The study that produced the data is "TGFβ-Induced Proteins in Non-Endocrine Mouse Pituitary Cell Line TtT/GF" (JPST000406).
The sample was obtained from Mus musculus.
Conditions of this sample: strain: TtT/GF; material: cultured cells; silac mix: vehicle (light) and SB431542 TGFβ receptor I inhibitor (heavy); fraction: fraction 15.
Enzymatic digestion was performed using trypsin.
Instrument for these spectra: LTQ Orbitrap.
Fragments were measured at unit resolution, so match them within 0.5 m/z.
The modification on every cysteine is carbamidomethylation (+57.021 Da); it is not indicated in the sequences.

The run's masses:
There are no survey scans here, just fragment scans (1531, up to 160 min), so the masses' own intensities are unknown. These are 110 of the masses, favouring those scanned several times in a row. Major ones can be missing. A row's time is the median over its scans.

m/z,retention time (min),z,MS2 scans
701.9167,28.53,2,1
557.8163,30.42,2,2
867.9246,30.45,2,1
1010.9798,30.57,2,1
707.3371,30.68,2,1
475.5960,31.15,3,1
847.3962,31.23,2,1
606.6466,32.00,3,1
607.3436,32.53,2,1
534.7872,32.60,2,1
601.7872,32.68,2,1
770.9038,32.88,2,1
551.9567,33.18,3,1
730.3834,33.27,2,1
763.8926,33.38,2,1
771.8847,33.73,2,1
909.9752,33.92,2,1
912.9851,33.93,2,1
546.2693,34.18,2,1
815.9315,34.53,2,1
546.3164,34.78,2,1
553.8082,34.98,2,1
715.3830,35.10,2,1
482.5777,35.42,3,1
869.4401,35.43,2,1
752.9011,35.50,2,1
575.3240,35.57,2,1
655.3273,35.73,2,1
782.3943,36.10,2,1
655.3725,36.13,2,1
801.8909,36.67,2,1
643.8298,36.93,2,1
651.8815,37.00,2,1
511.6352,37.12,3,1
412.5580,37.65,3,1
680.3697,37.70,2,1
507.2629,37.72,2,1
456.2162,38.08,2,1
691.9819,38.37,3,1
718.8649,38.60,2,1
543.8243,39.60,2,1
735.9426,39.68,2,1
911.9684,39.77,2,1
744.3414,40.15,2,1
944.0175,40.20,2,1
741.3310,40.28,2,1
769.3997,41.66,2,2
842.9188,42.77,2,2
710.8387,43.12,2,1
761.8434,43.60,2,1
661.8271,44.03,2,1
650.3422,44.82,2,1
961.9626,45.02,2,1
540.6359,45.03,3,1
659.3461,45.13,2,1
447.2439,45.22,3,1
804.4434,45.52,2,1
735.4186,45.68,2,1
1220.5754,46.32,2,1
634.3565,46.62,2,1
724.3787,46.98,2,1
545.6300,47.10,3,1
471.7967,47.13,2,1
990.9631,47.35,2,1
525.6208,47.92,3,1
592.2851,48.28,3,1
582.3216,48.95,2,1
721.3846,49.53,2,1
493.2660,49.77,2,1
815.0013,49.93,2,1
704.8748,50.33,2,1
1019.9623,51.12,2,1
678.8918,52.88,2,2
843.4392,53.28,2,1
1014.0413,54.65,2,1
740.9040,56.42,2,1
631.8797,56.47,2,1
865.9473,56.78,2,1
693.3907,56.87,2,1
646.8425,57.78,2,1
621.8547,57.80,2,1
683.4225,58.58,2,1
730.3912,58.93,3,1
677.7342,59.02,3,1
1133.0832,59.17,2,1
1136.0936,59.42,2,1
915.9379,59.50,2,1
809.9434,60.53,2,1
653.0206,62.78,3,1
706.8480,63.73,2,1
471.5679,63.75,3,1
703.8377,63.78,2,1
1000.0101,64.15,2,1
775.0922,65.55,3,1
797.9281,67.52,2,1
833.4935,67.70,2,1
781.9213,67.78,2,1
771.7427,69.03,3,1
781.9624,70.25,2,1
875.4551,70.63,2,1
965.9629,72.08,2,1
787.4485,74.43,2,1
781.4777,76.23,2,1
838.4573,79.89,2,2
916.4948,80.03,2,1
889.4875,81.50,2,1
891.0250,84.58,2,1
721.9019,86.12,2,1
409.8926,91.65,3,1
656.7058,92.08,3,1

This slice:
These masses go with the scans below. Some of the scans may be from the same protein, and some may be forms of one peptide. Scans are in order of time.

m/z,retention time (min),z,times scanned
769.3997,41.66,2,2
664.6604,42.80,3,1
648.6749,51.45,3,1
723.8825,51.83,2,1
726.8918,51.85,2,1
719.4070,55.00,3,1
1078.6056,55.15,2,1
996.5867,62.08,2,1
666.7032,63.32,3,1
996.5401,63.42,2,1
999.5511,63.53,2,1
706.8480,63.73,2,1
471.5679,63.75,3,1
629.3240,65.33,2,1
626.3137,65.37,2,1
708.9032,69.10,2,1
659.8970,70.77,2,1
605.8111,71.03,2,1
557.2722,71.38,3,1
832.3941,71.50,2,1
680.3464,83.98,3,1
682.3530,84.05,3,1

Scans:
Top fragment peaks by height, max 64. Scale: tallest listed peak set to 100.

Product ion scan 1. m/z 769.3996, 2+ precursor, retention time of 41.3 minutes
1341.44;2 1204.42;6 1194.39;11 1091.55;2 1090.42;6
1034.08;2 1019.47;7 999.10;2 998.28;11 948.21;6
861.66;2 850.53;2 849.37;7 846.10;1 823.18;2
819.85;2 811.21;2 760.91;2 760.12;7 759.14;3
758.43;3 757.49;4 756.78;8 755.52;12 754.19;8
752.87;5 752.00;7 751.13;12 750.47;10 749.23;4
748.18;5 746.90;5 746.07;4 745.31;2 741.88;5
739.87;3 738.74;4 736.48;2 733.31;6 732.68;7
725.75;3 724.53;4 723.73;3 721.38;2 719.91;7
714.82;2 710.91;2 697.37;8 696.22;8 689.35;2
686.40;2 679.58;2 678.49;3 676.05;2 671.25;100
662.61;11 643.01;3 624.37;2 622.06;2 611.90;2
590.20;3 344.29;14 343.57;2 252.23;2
Labelled peaks:
344.29: y2
622.06: y4
721.38: y5
849.37: y6
1019.47: y8
1090.42: y9
1204.42: y10
1341.44: y11
719.91: y12 2+
590.20: b6
689.35: b7
1194.39: b11
662.61: y11-H2O 2+ or y11-NH3 2+
671.25: y11 2+ or b7-H2O
850.53: y6 isotope
1091.55: y9 isotope
Candidates, best first:
#1 VPHNAAVQVYDYR[Label:13C(6)] (confidence 99%)
Source protein: Major vault protein (Mvp, Q9EQK5)

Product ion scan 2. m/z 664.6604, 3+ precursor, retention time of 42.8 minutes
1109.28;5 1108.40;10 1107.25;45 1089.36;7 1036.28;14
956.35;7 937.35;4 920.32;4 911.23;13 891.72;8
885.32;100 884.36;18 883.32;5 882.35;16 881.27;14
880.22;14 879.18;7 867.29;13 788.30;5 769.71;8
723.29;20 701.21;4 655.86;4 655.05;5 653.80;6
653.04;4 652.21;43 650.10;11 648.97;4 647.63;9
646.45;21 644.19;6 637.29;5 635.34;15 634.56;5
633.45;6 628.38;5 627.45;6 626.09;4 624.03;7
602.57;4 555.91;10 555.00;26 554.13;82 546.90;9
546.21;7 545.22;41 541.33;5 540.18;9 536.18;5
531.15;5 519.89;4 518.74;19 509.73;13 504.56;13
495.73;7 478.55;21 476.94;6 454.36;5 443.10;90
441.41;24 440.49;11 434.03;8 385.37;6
Labelled peaks:
701.21: y6
788.30: y7
885.32: y8
443.10: y8 2+
956.35: y9
635.34: y12 2+
652.21: b7
723.29: b8
1036.28: b11
518.74: b11 2+
554.13: b12 2+
646.45: b14 2+
769.71: b16 2+
891.72: b18 2+
920.32: b19 2+
867.29: y8-H2O
509.73: b11-H2O 2+
545.22: b12-H2O 2+
911.23: y18 2+ or b19-H2O 2+
653.04: b7 isotope
Candidates, best first:
#1 VASVAHSAPSEAPSCSPFGK[Label:13C(6)] (confidence 99%)
Source protein: 55 kDa erythrocyte membrane protein (Mpp1, P70290)

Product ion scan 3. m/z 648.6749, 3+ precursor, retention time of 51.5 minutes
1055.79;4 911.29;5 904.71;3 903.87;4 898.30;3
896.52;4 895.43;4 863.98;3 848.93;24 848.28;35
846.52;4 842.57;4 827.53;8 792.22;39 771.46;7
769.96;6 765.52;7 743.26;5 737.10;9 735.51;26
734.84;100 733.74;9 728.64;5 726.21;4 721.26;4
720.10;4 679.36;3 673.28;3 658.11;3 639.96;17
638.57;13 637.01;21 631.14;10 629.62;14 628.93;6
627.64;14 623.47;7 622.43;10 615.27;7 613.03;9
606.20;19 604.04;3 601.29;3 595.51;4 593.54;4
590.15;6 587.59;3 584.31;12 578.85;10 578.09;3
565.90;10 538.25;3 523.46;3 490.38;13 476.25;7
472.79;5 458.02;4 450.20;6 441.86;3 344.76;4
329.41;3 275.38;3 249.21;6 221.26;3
Labelled peaks:
578.85: y10 2+
629.62: y11 2+
734.84: y13 2+
490.38: y13 3+
792.22: y14 2+
848.28: y15 2+
249.21: b2
476.25: b4
523.46: b10 2+
Candidates, best first:
#1 FTLNPNTTGVQNPHIER[Label:13C(6)] (confidence 99%)
Source protein: Dual specificity mitogen-activated protein kinase kinase 4 (Map2k4, P47809)

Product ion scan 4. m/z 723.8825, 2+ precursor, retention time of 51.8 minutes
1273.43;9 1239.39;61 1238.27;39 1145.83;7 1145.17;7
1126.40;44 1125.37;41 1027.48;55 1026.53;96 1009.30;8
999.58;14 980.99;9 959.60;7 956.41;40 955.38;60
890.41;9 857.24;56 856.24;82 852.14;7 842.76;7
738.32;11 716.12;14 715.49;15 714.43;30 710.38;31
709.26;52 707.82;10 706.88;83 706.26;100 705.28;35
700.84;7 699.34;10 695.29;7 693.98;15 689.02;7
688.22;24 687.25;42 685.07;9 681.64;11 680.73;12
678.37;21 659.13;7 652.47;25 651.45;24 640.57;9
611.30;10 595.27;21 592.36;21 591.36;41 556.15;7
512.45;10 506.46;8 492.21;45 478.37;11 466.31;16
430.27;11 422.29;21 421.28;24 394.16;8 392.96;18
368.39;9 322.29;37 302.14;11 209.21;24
Labelled peaks:
466.31: y3
595.27: y4
709.26: y5
856.24: y6
955.38: y7
478.37: y7 2+
1026.53: y8
1125.37: y9
1238.27: y10
209.21: b2
322.29: b3
421.28: b4
492.21: b5
591.36: b6
738.32: b7
1009.30: y8-NH3
592.36: b6 isotope
710.38: y5 isotope
857.24: y6 isotope
956.41: y7 isotope
1027.48: y8 isotope
Candidates, best first:
#1 AHLVAVFNEYQR (confidence 99%)
Source protein: Annexin A11 (Anxa11, P97384)

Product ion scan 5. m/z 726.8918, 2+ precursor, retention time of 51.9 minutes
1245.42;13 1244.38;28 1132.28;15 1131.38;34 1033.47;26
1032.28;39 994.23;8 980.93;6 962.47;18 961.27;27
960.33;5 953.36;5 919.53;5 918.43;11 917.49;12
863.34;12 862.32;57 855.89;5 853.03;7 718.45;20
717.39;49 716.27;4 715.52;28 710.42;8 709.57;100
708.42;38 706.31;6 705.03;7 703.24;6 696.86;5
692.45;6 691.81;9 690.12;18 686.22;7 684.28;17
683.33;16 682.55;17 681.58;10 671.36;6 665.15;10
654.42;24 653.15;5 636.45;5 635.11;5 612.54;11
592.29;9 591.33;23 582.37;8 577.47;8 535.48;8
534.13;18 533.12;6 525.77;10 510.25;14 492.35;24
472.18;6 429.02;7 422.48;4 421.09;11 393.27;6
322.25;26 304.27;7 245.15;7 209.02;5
Relative to scan 4, the neutral mass is about 6.02 Da heavier. Shared peaks include that scan's b2, b3, b4, b5 and b6. Moved by the same mass: that scan's y3 to 472.18, y6 to 862.32, y7 to 961.27, y8 to 1032.28, y9 to 1131.38.
Labelled peaks:
472.18: y3
862.32: y6
961.27: y7
1032.28: y8
1131.38: y9
209.02: b2
322.25: b3
421.09: b4
492.35: b5
591.33: b6
304.27: b3-H2O
393.27: a4
953.36: a9
717.39: p-H2O 2+
592.29: b6 isotope
863.34: y6 isotope
962.47: y7 isotope
1033.47: y8 isotope
1132.28: y9 isotope
Candidates, best first:
#1 AHLVAVFNEYQR[Label:13C(6)] (confidence 99%)
Source protein: Annexin A11 (Anxa11, P97384)

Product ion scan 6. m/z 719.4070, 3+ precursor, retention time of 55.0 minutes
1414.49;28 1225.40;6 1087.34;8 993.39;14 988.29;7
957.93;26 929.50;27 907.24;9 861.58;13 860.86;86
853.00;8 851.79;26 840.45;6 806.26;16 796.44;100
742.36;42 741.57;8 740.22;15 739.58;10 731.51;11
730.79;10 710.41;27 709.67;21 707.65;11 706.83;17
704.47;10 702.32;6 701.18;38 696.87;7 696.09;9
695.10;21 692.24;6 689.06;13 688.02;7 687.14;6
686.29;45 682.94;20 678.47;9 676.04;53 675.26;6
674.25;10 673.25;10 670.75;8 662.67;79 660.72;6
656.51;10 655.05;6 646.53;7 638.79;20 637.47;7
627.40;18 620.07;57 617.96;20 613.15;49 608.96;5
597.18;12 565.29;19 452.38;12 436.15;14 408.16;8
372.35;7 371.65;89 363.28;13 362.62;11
Labelled peaks:
742.36: y6
371.65: y6 2+
627.40: y11 2+
676.04: y12 2+
740.22: y13 2+
796.44: y14 2+
860.86: y15 2+
929.50: y16 2+
620.07: y16 3+
957.93: y17 2+
993.39: y18 2+
662.67: y18 3+
686.29: y19 3+
436.15: b5
565.29: b6
806.26: b8
1087.34: b11
1414.49: b14
988.29: b19 2+
597.18: y5-NH3
840.45: y7-NH3
730.79: y13-H2O 2+
408.16: a5
452.38: b9 2+ or y4
Candidates, best first:
#1 VAAGHELQPLAIVDQR[Label:13C(6)]PSSR[Label:13C(6)] (confidence 99%)
Source protein: Gap junction alpha-1 protein (Gja1, P23242)

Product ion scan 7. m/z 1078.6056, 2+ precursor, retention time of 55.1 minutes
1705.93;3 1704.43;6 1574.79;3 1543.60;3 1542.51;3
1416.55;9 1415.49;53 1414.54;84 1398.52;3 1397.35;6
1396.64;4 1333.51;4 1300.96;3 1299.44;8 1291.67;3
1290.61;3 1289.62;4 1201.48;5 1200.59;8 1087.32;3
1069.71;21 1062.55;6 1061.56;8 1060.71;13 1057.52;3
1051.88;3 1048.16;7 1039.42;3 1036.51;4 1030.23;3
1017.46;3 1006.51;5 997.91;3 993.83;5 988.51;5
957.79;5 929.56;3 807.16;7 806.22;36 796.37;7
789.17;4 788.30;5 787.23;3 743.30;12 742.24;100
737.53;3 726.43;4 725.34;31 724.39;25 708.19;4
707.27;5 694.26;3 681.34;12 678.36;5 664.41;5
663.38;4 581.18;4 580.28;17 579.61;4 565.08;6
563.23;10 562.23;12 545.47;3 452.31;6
Same neutral mass as scan 6, in a different charge state and at about the same time. Recurring here: that scan's b6, b8, b11, b14, y6, y14 2+ and y16 2+.
Labelled peaks:
742.24: y6
796.37: y14 2+
929.56: y16 2+
565.08: b6
678.36: b7
806.22: b8
1087.32: b11
1200.59: b12
1299.44: b13
1414.54: b14
1542.51: b15
724.39: y6-H2O
725.34: y6-NH3
1333.51: y12-NH3
1574.79: y14-NH3
788.30: b8-H2O
1396.64: b14-H2O
562.23: y10-H2O 2+ or y10-NH3 2+
1069.71: p-H2O 2+
726.43: y6-NH3 isotope
743.30: y6 isotope
807.16: b8 isotope
1201.48: b12 isotope
1415.49: b14 isotope
1543.60: b15 isotope
Candidates, best first:
#1 VAAGHELQPLAIVDQR[Label:13C(6)]PSSR[Label:13C(6)] (confidence 99%)
Source protein: Gap junction alpha-1 protein (Gja1, P23242)

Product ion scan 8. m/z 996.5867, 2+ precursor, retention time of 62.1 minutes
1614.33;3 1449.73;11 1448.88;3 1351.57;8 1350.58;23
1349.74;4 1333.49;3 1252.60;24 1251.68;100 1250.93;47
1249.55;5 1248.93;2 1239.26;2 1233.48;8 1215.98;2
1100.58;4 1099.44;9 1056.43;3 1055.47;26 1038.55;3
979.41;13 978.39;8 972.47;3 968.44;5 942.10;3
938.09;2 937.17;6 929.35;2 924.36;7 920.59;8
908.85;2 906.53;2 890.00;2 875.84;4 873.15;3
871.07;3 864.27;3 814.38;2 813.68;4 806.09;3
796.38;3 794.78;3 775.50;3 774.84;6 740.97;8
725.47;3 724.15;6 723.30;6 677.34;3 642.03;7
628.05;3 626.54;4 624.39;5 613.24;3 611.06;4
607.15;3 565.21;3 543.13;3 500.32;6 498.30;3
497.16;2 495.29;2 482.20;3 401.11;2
Labelled peaks:
1055.47: y9
1251.68: y11
1350.58: y12
1449.73: y13
774.84: y14 2+
875.84: y16 2+
543.13: b5
642.03: b6
740.97: b7
1249.55: b12
920.59: b17 2+
1233.48: y11-H2O
723.30: b7-H2O
724.15: b7-NH3
1056.43: y9 isotope
1252.60: y11 isotope
1351.57: y12 isotope
Candidates, best first:
#1 LQSDVVVPVPQSHQVLIK[Label:13C(6)] (confidence 99%)
Source protein: Quinone oxidoreductase (Cryz, P47199)

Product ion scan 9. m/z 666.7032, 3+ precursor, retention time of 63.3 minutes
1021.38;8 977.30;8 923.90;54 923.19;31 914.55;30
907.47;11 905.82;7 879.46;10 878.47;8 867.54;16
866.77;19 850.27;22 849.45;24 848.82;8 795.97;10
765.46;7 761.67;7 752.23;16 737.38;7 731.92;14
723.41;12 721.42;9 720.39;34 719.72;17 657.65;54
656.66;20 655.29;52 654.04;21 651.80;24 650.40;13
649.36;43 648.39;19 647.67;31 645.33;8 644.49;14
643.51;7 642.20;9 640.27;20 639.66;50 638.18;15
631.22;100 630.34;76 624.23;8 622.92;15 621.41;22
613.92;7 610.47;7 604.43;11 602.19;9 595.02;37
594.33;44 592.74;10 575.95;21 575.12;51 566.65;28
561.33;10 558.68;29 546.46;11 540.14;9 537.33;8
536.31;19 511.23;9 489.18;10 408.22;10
Labelled peaks:
408.22: y4
536.31: y5
649.36: y6
720.39: y7
849.45: y8
977.30: y9
489.18: y9 2+
546.46: y10 2+
914.55: y17 2+
737.38: b7
907.47: b9
1021.38: b10
511.23: b10 2+
639.66: b12 2+
731.92: b14 2+
795.97: b15 2+
923.90: b18 2+
575.12: y11 2+ or b11 2+
537.33: y5 isotope
650.40: y6 isotope
721.42: y7 isotope
Candidates, best first:
#1 AVGPHQFLGNQEAIQAAIK[Label:13C(6)] (confidence 99%)
Source protein: Bisphosphoglycerate mutase (Bpgm, P15327)

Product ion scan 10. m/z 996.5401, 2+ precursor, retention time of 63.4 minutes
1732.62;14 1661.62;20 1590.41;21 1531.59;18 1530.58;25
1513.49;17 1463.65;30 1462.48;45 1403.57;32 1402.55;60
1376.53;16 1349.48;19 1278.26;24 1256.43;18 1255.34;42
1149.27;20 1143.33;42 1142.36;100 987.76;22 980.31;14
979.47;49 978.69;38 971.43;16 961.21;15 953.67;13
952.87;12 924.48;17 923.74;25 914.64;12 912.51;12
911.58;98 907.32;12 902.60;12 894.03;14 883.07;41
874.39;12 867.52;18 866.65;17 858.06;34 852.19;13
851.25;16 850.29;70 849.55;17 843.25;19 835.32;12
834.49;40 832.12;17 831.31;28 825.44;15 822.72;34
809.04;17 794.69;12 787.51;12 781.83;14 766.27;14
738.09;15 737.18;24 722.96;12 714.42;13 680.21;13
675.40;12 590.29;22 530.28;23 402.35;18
Against scan 9, the neutral mass is about 6.02 Da lighter. The peaks in common include that scan's b7 and b9. Shifted by that mass, divided by the ion's charge: scan 9's y8 to 843.25, y9 to 971.43, y17 2+ to 911.58.
Labelled peaks:
843.25: y8
971.43: y9
1142.36: y11
1255.34: y12
1402.55: y13
1530.58: y14
834.49: y15 2+
883.07: y16 2+
911.58: y17 2+
737.18: b7
850.29: b8
907.32: b9
1149.27: b11
1278.26: b12
1349.48: b13
1462.48: b14
1661.62: b16
831.31: b16 2+
1732.62: b17
738.09: b7 isotope
851.25: b8 isotope
1143.33: y11 isotope
1256.43: y12 isotope
1403.57: y13 isotope
1463.65: b14 isotope
1531.59: y14 isotope
Candidates, best first:
#1 AVGPHQFLGNQEAIQAAIK (confidence 99%)
Source protein: Bisphosphoglycerate mutase (Bpgm, P15327)

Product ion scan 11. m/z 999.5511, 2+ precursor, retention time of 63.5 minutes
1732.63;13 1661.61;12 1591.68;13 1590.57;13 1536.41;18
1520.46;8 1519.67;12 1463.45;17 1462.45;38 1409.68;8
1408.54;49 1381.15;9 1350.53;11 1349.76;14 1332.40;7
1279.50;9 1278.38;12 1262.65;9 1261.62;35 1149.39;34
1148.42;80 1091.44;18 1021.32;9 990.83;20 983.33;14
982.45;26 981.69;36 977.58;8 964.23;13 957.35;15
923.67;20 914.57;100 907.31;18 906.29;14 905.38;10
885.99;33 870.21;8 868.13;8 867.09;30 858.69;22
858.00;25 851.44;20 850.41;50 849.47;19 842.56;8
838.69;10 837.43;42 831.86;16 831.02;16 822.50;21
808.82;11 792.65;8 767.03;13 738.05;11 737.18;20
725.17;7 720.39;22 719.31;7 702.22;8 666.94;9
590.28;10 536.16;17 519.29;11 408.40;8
The same neutral mass as scan 9, at another charge and at about the same time. Recurring here: that scan's b7, b9, b10, y5, y7, y8, y9 and y17 2+.
Labelled peaks:
536.16: y5
720.39: y7
849.47: y8
977.58: y9
1091.44: y10
1148.42: y11
1261.62: y12
1408.54: y13
837.43: y15 2+
885.99: y16 2+
914.57: y17 2+
590.28: b6
737.18: b7
850.41: b8
907.31: b9
1021.32: b10
1278.38: b12
1462.45: b14
1590.57: b15
1661.61: b16
1732.63: b17
702.22: y7-H2O
1519.67: y14-NH3
719.31: b7-H2O
1332.40: b13-NH3
738.05: b7 isotope
851.44: b8 isotope
1262.65: y12 isotope
1279.50: b12 isotope
1409.68: y13 isotope
1463.45: b14 isotope
1591.68: b15 isotope
Candidates, best first:
#1 AVGPHQFLGNQEAIQAAIK[Label:13C(6)] (confidence 99%)
Source protein: Bisphosphoglycerate mutase (Bpgm, P15327)

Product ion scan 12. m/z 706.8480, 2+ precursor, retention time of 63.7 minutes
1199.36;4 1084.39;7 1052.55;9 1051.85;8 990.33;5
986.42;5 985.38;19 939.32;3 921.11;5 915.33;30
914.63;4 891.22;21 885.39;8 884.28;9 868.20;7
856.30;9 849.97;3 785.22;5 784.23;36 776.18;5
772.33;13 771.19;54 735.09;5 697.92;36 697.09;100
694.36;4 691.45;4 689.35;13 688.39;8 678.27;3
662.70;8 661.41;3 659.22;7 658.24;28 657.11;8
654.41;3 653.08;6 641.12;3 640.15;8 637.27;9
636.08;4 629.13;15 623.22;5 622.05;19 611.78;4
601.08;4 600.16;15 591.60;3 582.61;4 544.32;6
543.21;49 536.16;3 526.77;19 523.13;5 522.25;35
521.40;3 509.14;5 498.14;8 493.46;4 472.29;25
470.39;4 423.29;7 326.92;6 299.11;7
Labelled peaks:
423.29: y4
522.25: y5
637.27: y6
784.23: y7
915.33: y8
1052.55: y9
526.77: y9 2+
600.16: y10 2+
498.14: b4
629.13: b5
776.18: b6
891.22: b7
990.33: b8
523.13: y5 isotope
785.22: y7 isotope
Candidates, best first:
#1 VNFHMFDVGGQR[Label:13C(6)] (confidence 99%)
Source protein: Guanine nucleotide-binding protein G(s) subunit alpha isoforms XLas (Gnas, Q6R0H7) (or a close relative)

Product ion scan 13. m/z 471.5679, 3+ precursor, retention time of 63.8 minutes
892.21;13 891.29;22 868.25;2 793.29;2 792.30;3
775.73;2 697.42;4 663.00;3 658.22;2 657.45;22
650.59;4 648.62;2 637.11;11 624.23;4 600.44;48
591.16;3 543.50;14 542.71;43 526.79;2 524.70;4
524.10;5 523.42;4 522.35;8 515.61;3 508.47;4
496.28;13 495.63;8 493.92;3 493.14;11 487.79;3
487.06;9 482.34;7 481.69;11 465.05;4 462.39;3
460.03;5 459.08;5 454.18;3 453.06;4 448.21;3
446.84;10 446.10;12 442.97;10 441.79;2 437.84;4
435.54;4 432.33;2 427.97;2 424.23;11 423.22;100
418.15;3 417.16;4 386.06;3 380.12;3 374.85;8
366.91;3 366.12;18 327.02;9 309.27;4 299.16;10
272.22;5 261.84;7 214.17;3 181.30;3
The same neutral mass as scan 12, at another charge and at about the same time. Shared peaks include scan 12's b7, y4, y5, y6, y9 2+ and y10 2+.
Labelled peaks:
366.12: y3
423.22: y4
522.35: y5
637.11: y6
526.79: y9 2+
600.44: y10 2+
657.45: y11 2+
214.17: b2
891.29: b7
446.10: b7 2+
495.63: b8 2+
487.06: b8-H2O 2+ or b8-NH3 2+
424.23: y4 isotope
523.42: y5 isotope
892.21: b7 isotope
Candidates, best first:
#1 VNFHMFDVGGQR[Label:13C(6)] (confidence 99%)
Source protein: Guanine nucleotide-binding protein G(s) subunit alpha isoforms XLas (Gnas, Q6R0H7) (or a close relative)

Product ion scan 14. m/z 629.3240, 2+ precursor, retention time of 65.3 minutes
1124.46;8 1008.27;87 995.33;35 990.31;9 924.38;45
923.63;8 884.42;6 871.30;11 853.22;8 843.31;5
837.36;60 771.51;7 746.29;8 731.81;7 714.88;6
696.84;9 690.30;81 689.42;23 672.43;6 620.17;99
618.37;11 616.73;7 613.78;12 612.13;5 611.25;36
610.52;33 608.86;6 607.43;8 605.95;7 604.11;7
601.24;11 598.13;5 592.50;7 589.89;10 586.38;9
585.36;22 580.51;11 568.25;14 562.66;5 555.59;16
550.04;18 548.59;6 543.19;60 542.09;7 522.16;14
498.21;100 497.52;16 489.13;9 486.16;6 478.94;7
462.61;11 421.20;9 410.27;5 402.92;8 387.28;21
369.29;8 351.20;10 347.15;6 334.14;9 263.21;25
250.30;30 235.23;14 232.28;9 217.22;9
Labelled peaks:
250.30: y2
387.28: y3
486.16: y4
543.19: y5
690.30: y6
837.36: y7
924.38: y8
462.61: y8 2+
995.33: y9
498.21: y9 2+
334.14: b3
421.20: b4
568.25: b5
871.30: b8
1008.27: b9
402.92: b4-H2O
550.04: b5-H2O
853.22: b8-H2O
990.31: b9-H2O
843.31: a8
620.17: p-H2O 2+
Candidates, best first:
#1 FDASFFGVHPK[Label:13C(6)] (confidence 99%)
Source protein: Fatty acid synthase (Fasn, P19096)

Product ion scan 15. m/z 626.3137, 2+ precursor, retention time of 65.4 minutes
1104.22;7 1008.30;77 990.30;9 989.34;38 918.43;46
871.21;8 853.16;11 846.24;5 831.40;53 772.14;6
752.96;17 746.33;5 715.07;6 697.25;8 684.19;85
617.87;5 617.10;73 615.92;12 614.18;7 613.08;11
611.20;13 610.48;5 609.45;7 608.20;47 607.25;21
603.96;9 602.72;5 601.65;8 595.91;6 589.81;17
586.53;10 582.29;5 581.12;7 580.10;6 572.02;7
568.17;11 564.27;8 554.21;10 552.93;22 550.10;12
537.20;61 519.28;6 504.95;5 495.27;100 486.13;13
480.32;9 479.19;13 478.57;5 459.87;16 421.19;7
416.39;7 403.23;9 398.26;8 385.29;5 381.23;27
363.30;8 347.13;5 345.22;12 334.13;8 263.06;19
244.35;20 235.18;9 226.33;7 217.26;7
Compared with scan 14, this peptide measures about 6.02 Da lighter. The peaks in common include that scan's b3, b4, b5, b8 and b9. Shifted by that mass: scan 14's y2 to 244.35, y3 to 381.23, y5 to 537.20, y6 to 684.19, y7 to 831.40.
Labelled peaks:
244.35: y2
381.23: y3
537.20: y5
684.19: y6
831.40: y7
416.39: y7 2+
918.43: y8
459.87: y8 2+
989.34: y9
495.27: y9 2+
552.93: y10 2+
263.06: b2
334.13: b3
421.19: b4
568.17: b5
715.07: b6
772.14: b7
871.21: b8
1008.30: b9
363.30: y3-H2O
519.28: y5-H2O
403.23: b4-H2O
550.10: b5-H2O
697.25: b6-H2O
235.18: a2
617.10: p-H2O 2+
Candidates, best first:
#1 FDASFFGVHPK (confidence 99%)
Source protein: Fatty acid synthase (Fasn, P19096)

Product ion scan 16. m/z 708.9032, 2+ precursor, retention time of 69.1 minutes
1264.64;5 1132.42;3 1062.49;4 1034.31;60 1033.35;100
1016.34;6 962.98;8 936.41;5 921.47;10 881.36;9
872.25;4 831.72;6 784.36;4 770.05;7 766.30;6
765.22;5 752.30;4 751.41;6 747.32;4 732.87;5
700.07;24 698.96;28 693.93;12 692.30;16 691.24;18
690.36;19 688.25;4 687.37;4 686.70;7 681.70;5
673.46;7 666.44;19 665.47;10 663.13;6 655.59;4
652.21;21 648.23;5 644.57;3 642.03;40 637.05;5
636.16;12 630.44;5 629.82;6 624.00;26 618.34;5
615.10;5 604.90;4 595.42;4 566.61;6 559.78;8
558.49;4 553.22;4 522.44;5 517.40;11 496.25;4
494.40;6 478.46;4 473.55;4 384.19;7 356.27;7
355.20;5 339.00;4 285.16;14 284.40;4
Labelled peaks:
355.20: y3
652.21: y6
936.41: y8
1033.35: y9
517.40: y9 2+
624.00: y11 2+
673.46: y12 2+
285.16: b3
384.19: b4
765.22: b7
1062.49: b10
1264.64: b12
747.32: b7-H2O
356.27: a4
921.47: a9
1034.31: y9 isotope
Candidates, best first:
#1 AVNVPFHLALSDK[Label:13C(6)] (confidence 99%)
Source protein: Rab3 GTPase-activating protein non-catalytic subunit (Rab3gap2, Q8BMG7)

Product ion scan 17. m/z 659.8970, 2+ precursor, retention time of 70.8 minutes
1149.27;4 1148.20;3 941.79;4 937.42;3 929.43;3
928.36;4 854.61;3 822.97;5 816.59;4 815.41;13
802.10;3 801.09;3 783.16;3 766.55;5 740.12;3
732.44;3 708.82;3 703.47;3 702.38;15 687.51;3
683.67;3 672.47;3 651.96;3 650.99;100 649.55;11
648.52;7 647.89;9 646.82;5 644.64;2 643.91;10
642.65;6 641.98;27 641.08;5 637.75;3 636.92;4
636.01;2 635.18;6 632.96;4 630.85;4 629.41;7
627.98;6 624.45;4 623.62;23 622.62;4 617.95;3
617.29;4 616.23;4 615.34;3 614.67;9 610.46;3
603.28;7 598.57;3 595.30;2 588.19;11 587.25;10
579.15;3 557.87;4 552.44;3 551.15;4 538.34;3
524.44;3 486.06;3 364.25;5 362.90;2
Labelled peaks:
603.28: y5
702.38: y6
815.41: y7
617.29: b6
486.06: b5-H2O
650.99: p-H2O 2+
703.47: y6 isotope
816.59: y7 isotope
Candidates, best first:
#1 EGGFLLVHTVLK[Label:13C(6)] (confidence 99%)
Source protein: Fatty acid synthase (Fasn, P19096)

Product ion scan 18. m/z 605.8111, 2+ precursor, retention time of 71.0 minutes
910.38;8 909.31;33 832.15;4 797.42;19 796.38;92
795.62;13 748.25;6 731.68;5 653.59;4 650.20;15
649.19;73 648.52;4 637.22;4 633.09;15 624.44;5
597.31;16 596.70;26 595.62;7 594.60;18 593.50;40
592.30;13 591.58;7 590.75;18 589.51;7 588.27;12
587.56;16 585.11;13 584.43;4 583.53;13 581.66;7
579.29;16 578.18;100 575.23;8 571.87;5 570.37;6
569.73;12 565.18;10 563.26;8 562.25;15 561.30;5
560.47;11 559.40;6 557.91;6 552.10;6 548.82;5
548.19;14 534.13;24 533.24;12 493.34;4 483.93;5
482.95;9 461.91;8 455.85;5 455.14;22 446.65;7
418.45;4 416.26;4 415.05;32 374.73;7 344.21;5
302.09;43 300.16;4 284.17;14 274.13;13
Labelled peaks:
344.21: y2
578.18: y4
649.19: y5
796.38: y6
909.31: y7
455.14: y7 2+
548.19: y8 2+
302.09: b2
415.05: b3
562.25: b4
633.09: b5
284.17: b2-H2O
274.13: a2
596.70: p-H2O 2+
579.29: y4 isotope
650.20: y5 isotope
797.42: y6 isotope
910.38: y7 isotope
Candidates, best first:
#1 DWLFAPHYR[Label:13C(6)] (confidence 99%)
Source protein: 26S proteasome non-ATPase regulatory subunit 6 (Psmd6, Q99JI4)

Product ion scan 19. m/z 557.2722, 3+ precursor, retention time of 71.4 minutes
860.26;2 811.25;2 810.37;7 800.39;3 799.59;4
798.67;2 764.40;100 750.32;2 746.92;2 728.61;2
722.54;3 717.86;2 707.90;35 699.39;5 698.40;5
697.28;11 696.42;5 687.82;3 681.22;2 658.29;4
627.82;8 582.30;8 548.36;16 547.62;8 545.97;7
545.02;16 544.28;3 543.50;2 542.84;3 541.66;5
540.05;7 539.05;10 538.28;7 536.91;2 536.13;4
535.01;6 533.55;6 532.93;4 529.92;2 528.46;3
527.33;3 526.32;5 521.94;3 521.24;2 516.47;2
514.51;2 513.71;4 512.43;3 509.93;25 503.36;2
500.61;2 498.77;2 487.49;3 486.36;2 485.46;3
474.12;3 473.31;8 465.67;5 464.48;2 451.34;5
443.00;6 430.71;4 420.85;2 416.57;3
Labelled peaks:
451.34: y4
582.30: y5
697.28: y6
810.37: y7
627.82: y10 2+
707.90: y11 2+
764.40: y12 2+
509.93: y12 3+
860.26: b7
545.02: b9 2+
698.40: y6 isotope
811.25: y7 isotope
Candidates, best first:
#1 AALCHFCIDMLNAK[Label:13C(6)] (confidence 99%)
Source protein: Alpha-soluble NSF attachment protein (Napa, Q9DB05)

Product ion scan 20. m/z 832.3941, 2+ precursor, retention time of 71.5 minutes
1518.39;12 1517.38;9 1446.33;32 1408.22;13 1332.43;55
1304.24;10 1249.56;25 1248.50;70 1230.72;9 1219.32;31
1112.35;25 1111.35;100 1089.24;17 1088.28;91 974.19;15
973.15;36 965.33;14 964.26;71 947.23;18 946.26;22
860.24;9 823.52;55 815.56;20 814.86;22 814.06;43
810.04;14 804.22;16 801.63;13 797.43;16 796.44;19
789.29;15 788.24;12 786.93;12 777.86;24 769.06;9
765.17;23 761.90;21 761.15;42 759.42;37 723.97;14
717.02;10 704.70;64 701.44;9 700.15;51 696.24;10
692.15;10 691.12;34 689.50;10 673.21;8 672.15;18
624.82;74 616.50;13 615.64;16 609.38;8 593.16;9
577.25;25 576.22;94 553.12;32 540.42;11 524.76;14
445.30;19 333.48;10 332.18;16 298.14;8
Relative to scan 19, the neutral mass is about 6.02 Da lighter. Shared peaks include that scan's b7. Shifted by that mass, divided by the ion's charge: scan 19's y5 to 576.22, y6 to 691.12, y7 to 804.22, y10 2+ to 624.82, y11 2+ to 704.70.
Labelled peaks:
576.22: y5
691.12: y6
804.22: y7
964.26: y8
1111.35: y9
1248.50: y10
624.82: y10 2+
704.70: y11 2+
761.15: y12 2+
553.12: b5
700.15: b6
860.24: b7
973.15: b8
1088.28: b9
1219.32: b10
1332.43: b11
1446.33: b12
1517.38: b13
759.42: b13 2+
946.26: y8-H2O
672.15: a6
823.52: p-H2O 2+
577.25: y5 isotope
692.15: y6 isotope
965.33: y8 isotope
974.19: b8 isotope
1089.24: b9 isotope
1112.35: y9 isotope
1249.56: y10 isotope
Candidates, best first:
#1 AALCHFCIDMLNAK (confidence 99%)
Source protein: Alpha-soluble NSF attachment protein (Napa, Q9DB05)

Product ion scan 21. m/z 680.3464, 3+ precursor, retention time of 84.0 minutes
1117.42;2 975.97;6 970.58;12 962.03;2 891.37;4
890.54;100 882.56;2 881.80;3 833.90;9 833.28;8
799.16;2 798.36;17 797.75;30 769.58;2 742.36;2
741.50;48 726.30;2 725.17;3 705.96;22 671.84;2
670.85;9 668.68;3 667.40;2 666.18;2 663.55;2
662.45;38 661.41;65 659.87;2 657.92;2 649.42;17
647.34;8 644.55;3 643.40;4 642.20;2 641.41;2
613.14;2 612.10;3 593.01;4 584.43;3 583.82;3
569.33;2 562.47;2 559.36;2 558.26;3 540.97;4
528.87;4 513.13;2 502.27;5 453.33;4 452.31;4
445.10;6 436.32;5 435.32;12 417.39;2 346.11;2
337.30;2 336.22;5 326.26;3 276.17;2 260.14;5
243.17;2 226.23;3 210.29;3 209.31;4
Labelled peaks:
276.17: y2
502.27: y4
528.87: y9 2+
593.01: y10 2+
649.42: y11 2+
705.96: y12 2+
741.50: y13 2+
798.36: y14 2+
833.90: y15 2+
890.54: y16 2+
970.58: y17 2+
647.34: y17 3+
260.14: b2
445.10: b4
558.26: b5
346.11: a3
Candidates, best first:
#1 VCNALALLQCVASHPETR (confidence 99%)
Source protein: CCR4-NOT transcription complex subunit 9 (Cnot9, Q9JKY0)

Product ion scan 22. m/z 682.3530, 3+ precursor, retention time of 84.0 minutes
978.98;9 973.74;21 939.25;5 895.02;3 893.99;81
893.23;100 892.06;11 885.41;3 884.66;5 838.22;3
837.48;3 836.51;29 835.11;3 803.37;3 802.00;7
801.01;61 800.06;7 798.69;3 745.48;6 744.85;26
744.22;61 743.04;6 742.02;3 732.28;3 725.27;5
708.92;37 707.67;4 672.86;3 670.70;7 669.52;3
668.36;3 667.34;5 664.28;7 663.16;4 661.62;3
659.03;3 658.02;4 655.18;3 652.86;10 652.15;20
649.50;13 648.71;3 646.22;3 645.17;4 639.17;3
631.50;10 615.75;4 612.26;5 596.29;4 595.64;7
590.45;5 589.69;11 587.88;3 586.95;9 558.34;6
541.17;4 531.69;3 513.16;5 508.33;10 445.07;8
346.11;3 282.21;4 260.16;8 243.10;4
Compared with scan 21, the neutral mass is about 6.02 Da heavier. Shared peaks include scan 21's b2, b4 and b5. Shifted by that mass, divided by the ion's charge: that scan's y2 to 282.21, y4 to 508.33, y11 2+ to 652.15, y12 2+ to 708.92, y13 2+ to 744.22.
Labelled peaks:
282.21: y2
508.33: y4
732.28: y6
803.37: y7
652.15: y11 2+
708.92: y12 2+
744.22: y13 2+
801.01: y14 2+
836.51: y15 2+
893.23: y16 2+
973.74: y17 2+
649.50: y17 3+
260.16: b2
445.07: b4
558.34: b5
586.95: y10-H2O 2+
Candidates, best first:
#1 VCNALALLQCVASHPETR[Label:13C(6)] (confidence 99%)
Source protein: CCR4-NOT transcription complex subunit 9 (Cnot9, Q9JKY0)

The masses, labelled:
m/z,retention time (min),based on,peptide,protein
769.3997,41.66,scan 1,VPHNAAVQVYDYR[Label:13C(6)],Mvp
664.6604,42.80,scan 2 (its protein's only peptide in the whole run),VASVAHSAPSEAPSCSPFGK[Label:13C(6)],Mpp1 (rests on one peptide)
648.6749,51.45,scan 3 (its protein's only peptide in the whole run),FTLNPNTTGVQNPHIER[Label:13C(6)],Map2k4 (rests on one peptide)
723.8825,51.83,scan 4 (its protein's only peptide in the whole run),AHLVAVFNEYQR,Anxa11 (rests on one peptide)
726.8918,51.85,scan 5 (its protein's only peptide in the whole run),AHLVAVFNEYQR[Label:13C(6)],Anxa11 (rests on one peptide)
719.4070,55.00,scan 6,VAAGHELQPLAIVDQR[Label:13C(6)]PSSR[Label:13C(6)],Gja1
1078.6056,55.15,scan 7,VAAGHELQPLAIVDQR[Label:13C(6)]PSSR[Label:13C(6)],Gja1
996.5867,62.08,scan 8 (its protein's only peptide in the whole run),LQSDVVVPVPQSHQVLIK[Label:13C(6)],Cryz (rests on one peptide)
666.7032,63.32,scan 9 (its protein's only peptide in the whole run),AVGPHQFLGNQEAIQAAIK[Label:13C(6)],Bpgm (rests on one peptide)
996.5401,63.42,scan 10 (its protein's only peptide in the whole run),AVGPHQFLGNQEAIQAAIK,Bpgm (rests on one peptide)
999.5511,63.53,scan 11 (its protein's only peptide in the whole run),AVGPHQFLGNQEAIQAAIK[Label:13C(6)],Bpgm (rests on one peptide)
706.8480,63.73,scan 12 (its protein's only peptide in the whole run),VNFHMFDVGGQR[Label:13C(6)],Gnas (or a close relative) (rests on one peptide)
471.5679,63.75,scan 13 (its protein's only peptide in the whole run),VNFHMFDVGGQR[Label:13C(6)],Gnas (or a close relative) (rests on one peptide)
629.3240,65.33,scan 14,FDASFFGVHPK[Label:13C(6)],Fasn
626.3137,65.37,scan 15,FDASFFGVHPK,Fasn
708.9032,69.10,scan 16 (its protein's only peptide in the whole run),AVNVPFHLALSDK[Label:13C(6)],Rab3gap2 (rests on one peptide)
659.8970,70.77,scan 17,EGGFLLVHTVLK[Label:13C(6)],Fasn
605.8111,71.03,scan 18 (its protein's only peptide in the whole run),DWLFAPHYR[Label:13C(6)],Psmd6 (rests on one peptide)
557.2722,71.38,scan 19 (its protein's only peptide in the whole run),AALCHFCIDMLNAK[Label:13C(6)],Napa (rests on one peptide)
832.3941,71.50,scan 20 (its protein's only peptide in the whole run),AALCHFCIDMLNAK,Napa (rests on one peptide)
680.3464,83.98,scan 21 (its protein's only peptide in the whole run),VCNALALLQCVASHPETR,Cnot9 (rests on one peptide)
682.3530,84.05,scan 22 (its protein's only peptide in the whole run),VCNALALLQCVASHPETR[Label:13C(6)],Cnot9 (rests on one peptide)

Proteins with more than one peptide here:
- Scans 14, 15 and 17: 2 peptides of Fatty acid synthase (Fasn, P19096). These scans cover residues 60-70 and 1333-1344 of its 2504 residues.